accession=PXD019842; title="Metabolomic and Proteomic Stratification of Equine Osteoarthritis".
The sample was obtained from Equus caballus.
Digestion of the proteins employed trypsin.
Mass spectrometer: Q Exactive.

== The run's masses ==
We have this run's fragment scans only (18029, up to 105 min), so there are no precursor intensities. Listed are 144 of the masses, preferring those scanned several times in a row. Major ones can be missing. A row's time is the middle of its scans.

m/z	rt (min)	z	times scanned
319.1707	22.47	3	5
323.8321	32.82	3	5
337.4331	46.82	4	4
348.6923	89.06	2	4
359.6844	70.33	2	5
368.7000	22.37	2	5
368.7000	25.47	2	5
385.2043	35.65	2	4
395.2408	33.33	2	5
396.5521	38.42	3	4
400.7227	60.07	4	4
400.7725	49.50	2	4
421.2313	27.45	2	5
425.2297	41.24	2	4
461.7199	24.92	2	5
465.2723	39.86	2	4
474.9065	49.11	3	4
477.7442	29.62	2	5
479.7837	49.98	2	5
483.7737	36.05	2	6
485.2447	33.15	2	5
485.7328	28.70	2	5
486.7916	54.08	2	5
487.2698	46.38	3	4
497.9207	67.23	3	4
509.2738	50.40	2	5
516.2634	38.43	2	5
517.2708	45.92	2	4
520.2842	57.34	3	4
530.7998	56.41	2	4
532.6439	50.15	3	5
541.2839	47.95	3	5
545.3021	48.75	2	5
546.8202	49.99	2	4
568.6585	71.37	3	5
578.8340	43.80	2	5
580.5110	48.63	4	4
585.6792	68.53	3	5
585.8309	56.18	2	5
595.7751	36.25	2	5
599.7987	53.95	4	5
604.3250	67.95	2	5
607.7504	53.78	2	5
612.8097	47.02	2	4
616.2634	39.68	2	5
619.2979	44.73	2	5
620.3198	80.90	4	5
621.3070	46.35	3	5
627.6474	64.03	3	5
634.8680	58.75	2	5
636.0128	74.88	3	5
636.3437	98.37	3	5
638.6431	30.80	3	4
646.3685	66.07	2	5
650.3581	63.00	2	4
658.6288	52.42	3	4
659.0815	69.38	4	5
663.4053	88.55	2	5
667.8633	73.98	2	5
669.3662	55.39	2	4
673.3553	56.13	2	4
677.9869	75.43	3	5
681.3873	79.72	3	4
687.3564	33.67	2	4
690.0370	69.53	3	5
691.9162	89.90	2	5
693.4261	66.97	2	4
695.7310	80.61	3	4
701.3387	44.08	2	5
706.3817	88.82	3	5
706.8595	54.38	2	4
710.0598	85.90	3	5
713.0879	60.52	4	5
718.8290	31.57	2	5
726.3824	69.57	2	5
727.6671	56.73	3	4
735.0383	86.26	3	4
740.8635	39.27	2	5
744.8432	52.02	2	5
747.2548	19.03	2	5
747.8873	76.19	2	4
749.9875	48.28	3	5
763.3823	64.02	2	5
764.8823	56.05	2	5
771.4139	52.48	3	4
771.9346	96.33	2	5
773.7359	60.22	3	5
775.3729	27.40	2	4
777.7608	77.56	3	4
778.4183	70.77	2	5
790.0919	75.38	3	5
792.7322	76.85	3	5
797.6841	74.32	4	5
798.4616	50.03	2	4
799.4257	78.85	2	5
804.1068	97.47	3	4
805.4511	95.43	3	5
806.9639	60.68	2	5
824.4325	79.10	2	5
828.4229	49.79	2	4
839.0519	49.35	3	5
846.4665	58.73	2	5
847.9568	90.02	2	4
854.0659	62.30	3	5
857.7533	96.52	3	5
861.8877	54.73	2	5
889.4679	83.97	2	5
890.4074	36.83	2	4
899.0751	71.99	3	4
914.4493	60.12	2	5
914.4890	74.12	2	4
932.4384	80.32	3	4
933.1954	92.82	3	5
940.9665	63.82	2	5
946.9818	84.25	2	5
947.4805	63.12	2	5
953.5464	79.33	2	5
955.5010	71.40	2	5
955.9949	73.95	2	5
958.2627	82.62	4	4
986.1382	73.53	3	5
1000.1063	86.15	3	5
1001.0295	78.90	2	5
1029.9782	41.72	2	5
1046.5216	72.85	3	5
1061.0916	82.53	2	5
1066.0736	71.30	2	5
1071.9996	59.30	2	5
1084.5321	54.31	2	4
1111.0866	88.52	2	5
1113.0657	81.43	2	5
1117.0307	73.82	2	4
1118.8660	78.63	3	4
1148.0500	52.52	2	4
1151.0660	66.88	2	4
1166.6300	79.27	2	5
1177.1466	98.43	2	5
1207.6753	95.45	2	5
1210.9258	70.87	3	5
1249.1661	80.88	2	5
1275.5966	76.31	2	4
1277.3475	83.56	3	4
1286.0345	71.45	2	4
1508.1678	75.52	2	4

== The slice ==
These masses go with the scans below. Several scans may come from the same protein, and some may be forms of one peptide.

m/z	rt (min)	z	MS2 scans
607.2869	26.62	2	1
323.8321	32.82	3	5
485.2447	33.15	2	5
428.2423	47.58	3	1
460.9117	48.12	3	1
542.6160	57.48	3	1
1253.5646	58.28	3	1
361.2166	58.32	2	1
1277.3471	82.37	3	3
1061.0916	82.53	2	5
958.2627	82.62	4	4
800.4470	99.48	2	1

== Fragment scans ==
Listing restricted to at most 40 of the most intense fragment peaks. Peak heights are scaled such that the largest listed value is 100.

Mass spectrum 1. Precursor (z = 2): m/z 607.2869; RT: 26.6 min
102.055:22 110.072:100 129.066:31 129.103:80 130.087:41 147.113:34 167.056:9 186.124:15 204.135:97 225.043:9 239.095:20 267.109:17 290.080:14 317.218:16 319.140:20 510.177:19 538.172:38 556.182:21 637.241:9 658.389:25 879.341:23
Peptide: EC[Carbamidomethyl]EHVQNLGK (confidence 0.99)
Marked peaks: {"147.11": "y1 +K", "204.14": "y2 +G", "317.22": "y3 +L", "658.39": "y6 +VQN", "290.08": "b2 +EC[Carbamidomethyl]", "556.18": "b4 +EH", "129.10": "y1-H2O", "130.09": "y1-NH3", "186.12": "y2-H2O", "538.17": "b4-H2O", "637.24": "b5-H2O", "879.34": "b7-H2O", "102.06": "a1", "267.11": "int(EH)", "110.07": "immonium H"}

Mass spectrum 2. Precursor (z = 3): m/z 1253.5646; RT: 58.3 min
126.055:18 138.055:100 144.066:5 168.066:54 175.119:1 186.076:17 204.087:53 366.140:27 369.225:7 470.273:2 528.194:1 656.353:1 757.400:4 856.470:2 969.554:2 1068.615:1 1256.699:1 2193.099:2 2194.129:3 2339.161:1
Peptide: FIN[Glycan:HexNAc4Hex5Fuc1]ETESTVIVTWTPPR (confidence 0.90)
Marked peaks: {"175.12": "y1 +R", "369.23": "y3 +PP", "470.27": "y4 +T", "656.35": "y5 +W", "757.40": "y6 +T", "856.47": "y7 +V", "969.55": "y8 +I", "1068.62": "y9 +V", "1256.70": "y11 +ST", "138.06": "ox HexNAc fragment", "144.07": "ox HexNAc fragment", "168.07": "ox HexNAc-2H2O", "186.08": "ox HexNAc-H2O", "204.09": "ox HexNAc", "366.14": "ox HexHexNAc", "528.19": "ox Hex2HexNAc", "2193.10": "Y1", "2339.16": "Y1+Fuc"}

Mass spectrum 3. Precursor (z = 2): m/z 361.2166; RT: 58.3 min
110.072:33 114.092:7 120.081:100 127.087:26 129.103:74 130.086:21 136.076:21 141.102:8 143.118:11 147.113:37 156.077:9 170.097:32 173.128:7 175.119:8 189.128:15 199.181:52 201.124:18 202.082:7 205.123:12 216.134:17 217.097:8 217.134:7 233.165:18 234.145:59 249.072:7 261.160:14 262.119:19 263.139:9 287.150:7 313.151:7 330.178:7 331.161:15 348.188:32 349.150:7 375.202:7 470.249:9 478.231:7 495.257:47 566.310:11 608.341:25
Peptide: LLFSGGK (confidence 0.99)
Marked peaks: {"147.11": "y1 +K", "348.19": "y4 +SGG", "495.26": "y5 +F", "608.34": "y6 +L", "129.10": "y1-H2O", "130.09": "y1-NH3", "330.18": "y4-H2O", "331.16": "y4-NH3", "478.23": "y5-NH3", "199.18": "a2", "202.08": "int(SGG)", "233.17": "int(LF-CO)", "261.16": "int(LF)", "349.15": "int(FSGG)", "120.08": "immonium F"}

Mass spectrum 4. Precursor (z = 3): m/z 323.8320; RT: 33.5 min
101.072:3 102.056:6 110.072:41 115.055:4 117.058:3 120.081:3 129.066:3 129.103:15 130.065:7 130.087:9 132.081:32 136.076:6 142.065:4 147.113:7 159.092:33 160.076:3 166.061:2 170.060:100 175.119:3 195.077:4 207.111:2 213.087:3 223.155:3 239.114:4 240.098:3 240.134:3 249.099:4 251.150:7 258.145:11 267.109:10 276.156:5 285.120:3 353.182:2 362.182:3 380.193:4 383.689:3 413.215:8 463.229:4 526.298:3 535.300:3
Peptide: WQELHEK (confidence 0.98)
Marked peaks: {"147.11": "y1 +K", "276.16": "y2 +E", "413.22": "y3 +H", "207.11": "y3++", "526.30": "y4 +L", "129.10": "y1-H2O", "130.09": "y1-NH3", "258.15": "y2-H2O", "383.69": "y6-NH3++", "362.18": "int(ELH-H2O)", "380.19": "int(ELH)", "101.07": "immonium Q", "102.06": "immonium E", "110.07": "immonium H", "159.09": "immonium W"}

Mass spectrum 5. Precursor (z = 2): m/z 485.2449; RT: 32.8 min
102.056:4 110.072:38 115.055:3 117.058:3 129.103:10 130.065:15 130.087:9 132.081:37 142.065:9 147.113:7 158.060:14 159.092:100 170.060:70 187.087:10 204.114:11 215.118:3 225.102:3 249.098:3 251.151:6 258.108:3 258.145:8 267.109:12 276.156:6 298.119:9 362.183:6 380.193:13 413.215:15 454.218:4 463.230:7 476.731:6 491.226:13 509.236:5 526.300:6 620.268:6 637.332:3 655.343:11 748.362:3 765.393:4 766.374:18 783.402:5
The same neutral mass as scan 4, at another charge. Recurring here: scan 4's y1, y2, y3 and y4.
Peptide: WQELHEK (confidence 0.99)
Marked peaks: {"147.11": "y1 +K", "276.16": "y2 +E", "413.22": "y3 +H", "526.30": "y4 +L", "655.34": "y5 +E", "783.40": "y6 +Q", "129.10": "y1-H2O", "130.09": "y1-NH3", "258.15": "y2-H2O", "637.33": "y5-H2O", "765.39": "y6-H2O", "766.37": "y6-NH3", "298.12": "b2-NH3", "476.73": "prec-NH3++", "249.10": "int(HE-H2O)", "251.15": "int(LH)", "258.11": "int(QE)", "267.11": "int(HE)", "362.18": "int(ELH-H2O)", "380.19": "int(ELH)", "509.24": "int(ELHE)", "102.06": "immonium E", "110.07": "immonium H", "159.09": "immonium W"}

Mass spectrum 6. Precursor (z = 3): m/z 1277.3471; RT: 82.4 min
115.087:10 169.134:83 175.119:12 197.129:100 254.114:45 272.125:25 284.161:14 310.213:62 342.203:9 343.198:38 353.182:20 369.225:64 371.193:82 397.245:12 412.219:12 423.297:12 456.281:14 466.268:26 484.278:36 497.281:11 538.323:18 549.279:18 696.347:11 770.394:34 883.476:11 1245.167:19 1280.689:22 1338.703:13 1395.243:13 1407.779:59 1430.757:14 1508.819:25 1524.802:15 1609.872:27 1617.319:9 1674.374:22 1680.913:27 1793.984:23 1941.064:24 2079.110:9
Peptide: SSPVIIDASTAIDAPSNLHFLATTPNSLLISWQPPR (confidence 0.90)
Marked peaks: {"175.12": "y1 +R", "369.23": "y3 +PP", "497.28": "y4 +Q", "770.39": "y6 +SW", "883.48": "y7 +I", "1407.78": "y12", "1508.82": "y13 +T", "1609.87": "y14 +T", "1680.91": "y15 +A", "1793.98": "y16 +L", "1941.06": "y17 +F", "1245.17": "y22++", "1280.69": "y23++ +A", "272.13": "b3 +SSP", "371.19": "b4 +V", "484.28": "b5 +I", "254.11": "b3-H2O", "353.18": "b4-H2O", "466.27": "b5-H2O", "343.20": "a4", "456.28": "a5", "169.13": "int(PV-CO)", "197.13": "int(PV)", "284.16": "int(SPV)", "310.21": "int(PVI)", "342.20": "int(IID)", "397.25": "int(SPVI)", "412.22": "int(PSNL)", "423.30": "int(PVII)", "538.32": "int(PVIID)", "549.28": "int(PSNLH)", "696.35": "int(PSNLHF)"}

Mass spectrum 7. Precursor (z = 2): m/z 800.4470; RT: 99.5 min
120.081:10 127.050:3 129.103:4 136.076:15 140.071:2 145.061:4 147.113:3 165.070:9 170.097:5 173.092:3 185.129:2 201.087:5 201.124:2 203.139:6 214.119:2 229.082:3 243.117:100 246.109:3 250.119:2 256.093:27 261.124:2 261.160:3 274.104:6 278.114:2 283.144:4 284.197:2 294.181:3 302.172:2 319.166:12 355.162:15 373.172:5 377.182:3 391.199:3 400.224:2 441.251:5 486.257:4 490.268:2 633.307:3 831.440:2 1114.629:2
Peptide: [Carbamidomethyl]-DTVLALVNYIFFK (confidence 0.65); else D[Carbamidomethyl]TVLALVNYIFFK (confidence 0.05)
Marked peaks, taking the likeliest candidate: {"147.11": "y1 +K", "294.18": "y2 +F", "441.25": "y3 +F", "831.44": "y6 +NYI", "1114.63": "y9 +ALV", "274.10": "b2 +[Carbamidomethyl]-DT", "373.17": "b3 +V", "486.26": "b4 +L", "129.10": "y1-H2O", "256.09": "b2-H2O", "355.16": "b3-H2O", "145.06": "a1", "246.11": "a2", "284.20": "int(VLA)", "377.18": "int(VNY)", "391.20": "int(NYI)", "490.27": "int(LVNY)", "120.08": "immonium F", "136.08": "immonium Y"}

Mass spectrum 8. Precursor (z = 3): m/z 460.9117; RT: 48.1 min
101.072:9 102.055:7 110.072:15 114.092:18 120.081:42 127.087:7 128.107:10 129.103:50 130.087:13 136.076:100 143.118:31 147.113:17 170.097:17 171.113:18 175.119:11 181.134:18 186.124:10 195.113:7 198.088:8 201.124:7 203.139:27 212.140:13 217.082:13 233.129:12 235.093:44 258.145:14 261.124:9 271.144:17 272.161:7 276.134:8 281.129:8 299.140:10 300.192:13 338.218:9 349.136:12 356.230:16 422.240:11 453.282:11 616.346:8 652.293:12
Peptide: KVQPYLDDFQK (confidence 0.99)
Marked peaks: {"147.11": "y1 +K", "422.24": "y3 +FQ", "652.29": "y5 +DD", "356.23": "b3 +KVQ", "453.28": "b4 +P", "616.35": "b5 +Y", "129.10": "y1-H2O", "130.09": "y1-NH3", "258.15": "y2-NH3", "338.22": "b3-H2O", "101.07": "immonium Q", "120.08": "immonium F", "136.08": "immonium Y"}

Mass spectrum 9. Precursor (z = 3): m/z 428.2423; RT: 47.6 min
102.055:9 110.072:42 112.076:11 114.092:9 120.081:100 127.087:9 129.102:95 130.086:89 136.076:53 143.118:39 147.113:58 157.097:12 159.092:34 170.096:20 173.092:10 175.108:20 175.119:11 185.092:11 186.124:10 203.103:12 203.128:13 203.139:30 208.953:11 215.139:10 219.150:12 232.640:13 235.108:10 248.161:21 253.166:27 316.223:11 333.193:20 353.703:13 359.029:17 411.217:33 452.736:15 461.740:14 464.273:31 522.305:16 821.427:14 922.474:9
Peptide: LRH[Carbamidomethyl]LEDTLTK (confidence 0.70)
Marked peaks: {"147.11": "y1 +K", "248.16": "y2 +T", "464.27": "b3 +LRH[Carbamidomethyl]", "232.64": "b3++", "353.70": "b5++ +LE", "821.43": "b6 +D", "411.22": "b6++", "922.47": "b7 +T", "461.74": "b7++", "129.10": "y1-H2O", "130.09": "y1-NH3", "253.17": "b2-NH3", "127.09": "b2-NH3++", "452.74": "b7-H2O++", "102.06": "immonium E", "110.07": "immonium H"}

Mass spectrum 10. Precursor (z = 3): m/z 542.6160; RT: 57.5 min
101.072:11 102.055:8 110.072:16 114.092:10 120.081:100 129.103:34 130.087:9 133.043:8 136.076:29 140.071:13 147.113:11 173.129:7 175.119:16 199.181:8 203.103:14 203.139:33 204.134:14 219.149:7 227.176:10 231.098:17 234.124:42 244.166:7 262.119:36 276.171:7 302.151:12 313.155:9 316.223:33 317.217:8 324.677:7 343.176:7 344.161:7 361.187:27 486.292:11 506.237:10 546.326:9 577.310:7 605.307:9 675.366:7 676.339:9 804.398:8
Peptide: GREYVAQFEASALGK (confidence 0.99)
Marked peaks: {"147.11": "y1 +K", "204.13": "y2 +G", "317.22": "y3 +L", "546.33": "y6 +ASA", "675.37": "y7 +E", "343.18": "b3 +GRE", "506.24": "b4 +Y", "605.31": "b5 +V", "676.34": "b6 +A", "804.40": "b7 +Q", "129.10": "y1-H2O", "130.09": "y1-NH3", "577.31": "a5", "101.07": "immonium Q", "102.06": "immonium E", "120.08": "immonium F", "136.08": "immonium Y"}

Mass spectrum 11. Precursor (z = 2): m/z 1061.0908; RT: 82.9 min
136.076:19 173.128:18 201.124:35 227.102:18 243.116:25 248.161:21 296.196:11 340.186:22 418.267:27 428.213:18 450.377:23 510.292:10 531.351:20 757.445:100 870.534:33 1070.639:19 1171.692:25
Peptide: LSISGTYDLTSILPELGITK (confidence 0.90)
Marked peaks: {"248.16": "y2 +TK", "418.27": "y4 +GI", "531.35": "y5 +L", "757.45": "y7 +PE", "870.53": "y8 +L", "1070.64": "y10 +SI", "1171.69": "y11 +T", "201.12": "b2 +LS", "296.20": "b3-H2O", "173.13": "a2", "227.10": "int(PE)", "340.19": "int(LPE)", "510.29": "int(PELGI)", "136.08": "immonium Y"}

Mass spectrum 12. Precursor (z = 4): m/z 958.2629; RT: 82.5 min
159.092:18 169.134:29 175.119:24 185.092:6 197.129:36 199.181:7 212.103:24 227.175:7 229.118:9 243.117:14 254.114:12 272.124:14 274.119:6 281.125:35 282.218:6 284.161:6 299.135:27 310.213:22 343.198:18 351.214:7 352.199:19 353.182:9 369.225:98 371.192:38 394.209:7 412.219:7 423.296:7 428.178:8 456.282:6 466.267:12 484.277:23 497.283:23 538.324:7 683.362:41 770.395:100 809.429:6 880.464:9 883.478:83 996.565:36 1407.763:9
The same neutral mass as scan 6, in a different charge state and at about the same time. The peaks in common include scan 6's b4, b5, y1, y3, y4, y6, y7 and y12.
Peptide: SSPVIIDASTAIDAPSNLHFLATTPNSLLISWQPPR (confidence 0.90)
Marked peaks: {"175.12": "y1 +R", "369.23": "y3 +PP", "497.28": "y4 +Q", "683.36": "y5 +W", "770.40": "y6 +S", "883.48": "y7 +I", "996.57": "y8 +L", "1407.76": "y12", "272.12": "b3 +SSP", "371.19": "b4 +V", "484.28": "b5 +I", "351.21": "y3-H2O", "352.20": "y3-NH3", "254.11": "b3-H2O", "353.18": "b4-H2O", "466.27": "b5-H2O", "343.20": "a4", "456.28": "a5", "169.13": "int(PV-CO)", "185.09": "int(SP)", "197.13": "int(PV)", "199.18": "int(II-CO)", "212.10": "int(PN)", "227.18": "int(II)", "229.12": "int(ID)", "274.12": "int(SW)", "281.13": "int(PSN-H2O)", "284.16": "int(SPV)", "299.14": "int(PSN)", "310.21": "int(PVI)", "412.22": "int(PSNL)", "423.30": "int(PVII)", "538.32": "int(PVIID)", "159.09": "immonium W"}

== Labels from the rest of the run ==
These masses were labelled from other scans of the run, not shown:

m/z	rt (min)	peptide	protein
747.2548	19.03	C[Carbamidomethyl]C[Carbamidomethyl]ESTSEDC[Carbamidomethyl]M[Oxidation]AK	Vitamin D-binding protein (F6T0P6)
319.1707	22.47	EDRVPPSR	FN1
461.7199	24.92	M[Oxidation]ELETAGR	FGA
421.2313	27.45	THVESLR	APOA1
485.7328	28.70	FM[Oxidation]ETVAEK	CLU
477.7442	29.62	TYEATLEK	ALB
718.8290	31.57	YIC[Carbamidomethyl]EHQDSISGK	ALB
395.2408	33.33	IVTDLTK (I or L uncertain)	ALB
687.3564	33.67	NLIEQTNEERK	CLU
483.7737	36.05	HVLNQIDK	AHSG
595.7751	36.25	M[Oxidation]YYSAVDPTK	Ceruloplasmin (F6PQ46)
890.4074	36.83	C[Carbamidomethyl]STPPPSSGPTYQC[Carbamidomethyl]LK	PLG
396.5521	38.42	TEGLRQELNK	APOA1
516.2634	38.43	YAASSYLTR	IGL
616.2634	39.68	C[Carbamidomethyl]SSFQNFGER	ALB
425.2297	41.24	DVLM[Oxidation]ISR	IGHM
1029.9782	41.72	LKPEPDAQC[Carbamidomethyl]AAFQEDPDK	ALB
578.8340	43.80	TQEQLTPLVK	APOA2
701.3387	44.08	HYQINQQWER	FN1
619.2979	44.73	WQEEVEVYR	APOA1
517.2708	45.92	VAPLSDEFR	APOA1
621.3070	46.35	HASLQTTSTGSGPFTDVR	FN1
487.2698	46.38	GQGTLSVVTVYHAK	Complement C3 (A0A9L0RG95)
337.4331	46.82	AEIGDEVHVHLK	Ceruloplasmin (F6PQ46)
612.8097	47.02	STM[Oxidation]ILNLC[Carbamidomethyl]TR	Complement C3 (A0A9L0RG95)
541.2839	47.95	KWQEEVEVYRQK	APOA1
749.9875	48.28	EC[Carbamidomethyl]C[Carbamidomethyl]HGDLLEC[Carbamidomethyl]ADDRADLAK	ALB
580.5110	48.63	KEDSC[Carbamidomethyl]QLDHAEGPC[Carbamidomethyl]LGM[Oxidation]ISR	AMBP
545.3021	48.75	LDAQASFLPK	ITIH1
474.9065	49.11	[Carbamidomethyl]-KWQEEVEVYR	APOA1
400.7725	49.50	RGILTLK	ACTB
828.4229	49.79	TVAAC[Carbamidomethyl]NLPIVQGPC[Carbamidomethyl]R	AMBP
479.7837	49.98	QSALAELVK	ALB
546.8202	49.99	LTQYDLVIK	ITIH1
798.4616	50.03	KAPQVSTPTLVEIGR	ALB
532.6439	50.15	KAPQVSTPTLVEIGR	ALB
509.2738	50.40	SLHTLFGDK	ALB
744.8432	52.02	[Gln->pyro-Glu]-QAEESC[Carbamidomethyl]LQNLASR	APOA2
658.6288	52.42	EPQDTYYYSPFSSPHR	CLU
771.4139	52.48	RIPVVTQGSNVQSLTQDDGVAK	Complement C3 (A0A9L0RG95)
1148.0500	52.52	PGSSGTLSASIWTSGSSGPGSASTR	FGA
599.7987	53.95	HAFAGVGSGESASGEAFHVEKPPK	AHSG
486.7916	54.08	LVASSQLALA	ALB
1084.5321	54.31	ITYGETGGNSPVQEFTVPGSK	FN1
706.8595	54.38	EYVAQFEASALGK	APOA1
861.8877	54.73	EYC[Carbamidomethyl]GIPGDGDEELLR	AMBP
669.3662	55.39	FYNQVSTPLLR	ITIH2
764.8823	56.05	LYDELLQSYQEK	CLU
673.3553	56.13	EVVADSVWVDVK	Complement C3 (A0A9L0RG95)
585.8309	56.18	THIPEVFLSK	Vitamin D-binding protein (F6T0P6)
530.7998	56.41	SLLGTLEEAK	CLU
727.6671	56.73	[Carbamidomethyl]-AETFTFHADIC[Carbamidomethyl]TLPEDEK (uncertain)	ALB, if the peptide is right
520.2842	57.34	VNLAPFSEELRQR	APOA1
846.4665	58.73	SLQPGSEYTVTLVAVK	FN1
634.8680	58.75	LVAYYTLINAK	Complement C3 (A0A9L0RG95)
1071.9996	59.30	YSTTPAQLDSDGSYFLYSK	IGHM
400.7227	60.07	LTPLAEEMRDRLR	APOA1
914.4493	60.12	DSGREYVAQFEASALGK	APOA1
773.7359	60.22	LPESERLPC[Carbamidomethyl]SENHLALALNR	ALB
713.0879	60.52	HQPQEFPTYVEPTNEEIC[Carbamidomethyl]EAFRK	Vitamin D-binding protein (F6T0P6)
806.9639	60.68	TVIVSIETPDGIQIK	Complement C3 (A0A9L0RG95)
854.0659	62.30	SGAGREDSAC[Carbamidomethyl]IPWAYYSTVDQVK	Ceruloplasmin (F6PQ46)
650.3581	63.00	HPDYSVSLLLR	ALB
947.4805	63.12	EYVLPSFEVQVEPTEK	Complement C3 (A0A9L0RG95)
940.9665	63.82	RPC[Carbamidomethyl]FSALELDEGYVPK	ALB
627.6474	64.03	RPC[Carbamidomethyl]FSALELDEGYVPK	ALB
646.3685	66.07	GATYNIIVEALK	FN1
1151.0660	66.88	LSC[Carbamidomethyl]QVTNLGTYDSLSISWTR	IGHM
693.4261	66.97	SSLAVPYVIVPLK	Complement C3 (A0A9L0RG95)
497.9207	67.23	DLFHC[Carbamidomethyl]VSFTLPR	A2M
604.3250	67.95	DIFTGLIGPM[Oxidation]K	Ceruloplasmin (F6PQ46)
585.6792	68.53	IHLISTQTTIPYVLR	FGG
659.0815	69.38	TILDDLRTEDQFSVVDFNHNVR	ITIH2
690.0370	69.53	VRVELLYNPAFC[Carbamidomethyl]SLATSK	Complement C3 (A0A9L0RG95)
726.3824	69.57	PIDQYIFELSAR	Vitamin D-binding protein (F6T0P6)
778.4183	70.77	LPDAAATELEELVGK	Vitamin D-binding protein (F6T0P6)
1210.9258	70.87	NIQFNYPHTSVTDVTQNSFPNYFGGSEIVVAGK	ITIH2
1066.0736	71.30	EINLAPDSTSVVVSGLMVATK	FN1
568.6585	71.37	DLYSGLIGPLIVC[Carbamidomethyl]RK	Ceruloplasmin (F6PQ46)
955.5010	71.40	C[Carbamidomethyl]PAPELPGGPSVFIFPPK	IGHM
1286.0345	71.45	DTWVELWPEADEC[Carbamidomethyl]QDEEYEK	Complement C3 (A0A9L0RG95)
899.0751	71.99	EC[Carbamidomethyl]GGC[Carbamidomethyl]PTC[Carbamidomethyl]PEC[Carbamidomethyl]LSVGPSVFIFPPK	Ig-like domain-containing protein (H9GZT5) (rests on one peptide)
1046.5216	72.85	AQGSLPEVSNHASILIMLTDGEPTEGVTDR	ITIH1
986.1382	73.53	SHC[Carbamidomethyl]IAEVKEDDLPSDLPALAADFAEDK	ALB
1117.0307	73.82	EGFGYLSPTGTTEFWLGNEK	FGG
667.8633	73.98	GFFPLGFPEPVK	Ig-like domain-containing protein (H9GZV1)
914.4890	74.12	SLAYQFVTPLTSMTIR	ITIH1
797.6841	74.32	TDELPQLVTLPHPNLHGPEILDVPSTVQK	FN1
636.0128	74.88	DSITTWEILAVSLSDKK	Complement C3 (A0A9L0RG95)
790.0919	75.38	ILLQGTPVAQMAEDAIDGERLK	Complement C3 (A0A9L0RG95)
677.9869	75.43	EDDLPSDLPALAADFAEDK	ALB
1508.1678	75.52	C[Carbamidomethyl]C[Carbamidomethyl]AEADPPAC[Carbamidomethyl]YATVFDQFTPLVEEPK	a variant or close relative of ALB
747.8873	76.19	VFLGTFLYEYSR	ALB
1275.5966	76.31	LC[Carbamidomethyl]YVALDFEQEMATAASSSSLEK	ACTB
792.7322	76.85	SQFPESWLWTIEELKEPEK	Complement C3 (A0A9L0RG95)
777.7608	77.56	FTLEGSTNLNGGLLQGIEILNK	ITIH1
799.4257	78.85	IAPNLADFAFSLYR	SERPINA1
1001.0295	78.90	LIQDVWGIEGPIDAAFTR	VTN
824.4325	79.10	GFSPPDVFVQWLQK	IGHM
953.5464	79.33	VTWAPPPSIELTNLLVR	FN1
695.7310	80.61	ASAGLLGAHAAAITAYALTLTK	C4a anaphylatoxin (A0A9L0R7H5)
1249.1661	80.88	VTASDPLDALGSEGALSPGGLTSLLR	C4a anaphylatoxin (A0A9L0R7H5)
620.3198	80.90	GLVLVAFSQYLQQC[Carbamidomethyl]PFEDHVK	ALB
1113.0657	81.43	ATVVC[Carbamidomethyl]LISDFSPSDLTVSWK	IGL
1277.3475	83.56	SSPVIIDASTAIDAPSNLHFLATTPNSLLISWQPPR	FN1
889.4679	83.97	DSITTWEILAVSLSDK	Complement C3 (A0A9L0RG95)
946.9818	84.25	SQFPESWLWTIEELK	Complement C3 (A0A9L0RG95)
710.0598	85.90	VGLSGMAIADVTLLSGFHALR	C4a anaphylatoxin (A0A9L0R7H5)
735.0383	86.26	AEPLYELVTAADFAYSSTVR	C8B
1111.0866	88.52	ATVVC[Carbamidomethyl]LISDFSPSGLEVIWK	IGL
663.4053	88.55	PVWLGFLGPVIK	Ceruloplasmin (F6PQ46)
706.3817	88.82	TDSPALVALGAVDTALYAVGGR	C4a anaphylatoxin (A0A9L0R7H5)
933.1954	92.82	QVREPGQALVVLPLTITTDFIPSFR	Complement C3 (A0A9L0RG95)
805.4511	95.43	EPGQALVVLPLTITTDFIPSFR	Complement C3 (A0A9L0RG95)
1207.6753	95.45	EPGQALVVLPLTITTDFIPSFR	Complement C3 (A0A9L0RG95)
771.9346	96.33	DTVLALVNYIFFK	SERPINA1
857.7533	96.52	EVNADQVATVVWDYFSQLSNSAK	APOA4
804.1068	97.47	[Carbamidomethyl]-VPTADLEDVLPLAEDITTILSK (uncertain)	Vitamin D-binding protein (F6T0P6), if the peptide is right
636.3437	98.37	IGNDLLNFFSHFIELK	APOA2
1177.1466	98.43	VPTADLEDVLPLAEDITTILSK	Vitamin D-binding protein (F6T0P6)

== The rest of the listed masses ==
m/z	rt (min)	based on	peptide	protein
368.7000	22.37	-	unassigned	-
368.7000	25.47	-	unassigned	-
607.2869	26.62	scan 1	EC[Carbamidomethyl]EHVQNLGK	AFM
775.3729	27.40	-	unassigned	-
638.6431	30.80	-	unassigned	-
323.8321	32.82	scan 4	WQELHEK	APOA1
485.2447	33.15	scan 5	WQELHEK	APOA1
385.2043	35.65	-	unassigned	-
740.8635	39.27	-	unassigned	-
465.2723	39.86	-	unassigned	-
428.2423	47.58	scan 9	LRH[Carbamidomethyl]LEDTLTK (uncertain)	a variant or close relative of SERPINA1, if the peptide is right
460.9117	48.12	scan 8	KVQPYLDDFQK	APOA1
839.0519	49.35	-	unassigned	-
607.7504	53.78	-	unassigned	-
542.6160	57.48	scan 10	GREYVAQFEASALGK	APOA1
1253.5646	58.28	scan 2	FIN[Glycan:HexNAc4Hex5Fuc1]ETESTVIVTWTPPR	FN1
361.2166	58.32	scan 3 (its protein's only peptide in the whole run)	LLFSGGK	HSPG2 (rests on one peptide)
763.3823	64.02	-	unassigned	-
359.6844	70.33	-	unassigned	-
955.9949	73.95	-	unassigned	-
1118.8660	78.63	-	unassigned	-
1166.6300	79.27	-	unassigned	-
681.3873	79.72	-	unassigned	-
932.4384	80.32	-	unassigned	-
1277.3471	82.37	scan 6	SSPVIIDASTAIDAPSNLHFLATTPNSLLISWQPPR	FN1
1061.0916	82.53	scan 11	LSISGTYDLTSILPELGITK	SERPINA1
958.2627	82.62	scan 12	SSPVIIDASTAIDAPSNLHFLATTPNSLLISWQPPR	FN1
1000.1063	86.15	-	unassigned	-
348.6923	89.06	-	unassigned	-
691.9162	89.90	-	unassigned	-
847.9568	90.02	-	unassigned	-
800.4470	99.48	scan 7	[Carbamidomethyl]-DTVLALVNYIFFK (uncertain)	SERPINA1, if the peptide is right

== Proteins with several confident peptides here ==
- Scans 2, 6 and 12: 2 peptides of Fibronectin (FN1, Q28377). These scans cover residues 1005-1021 and 1983-2018 of its 2477 residues.
- Scans 4, 5, 8 and 10: 3 peptides of Apolipoprotein A-I (APOA1, A0A9L0RR06). These scans cover residues 49-63, 119-129 and 142-148 of its 251 residues.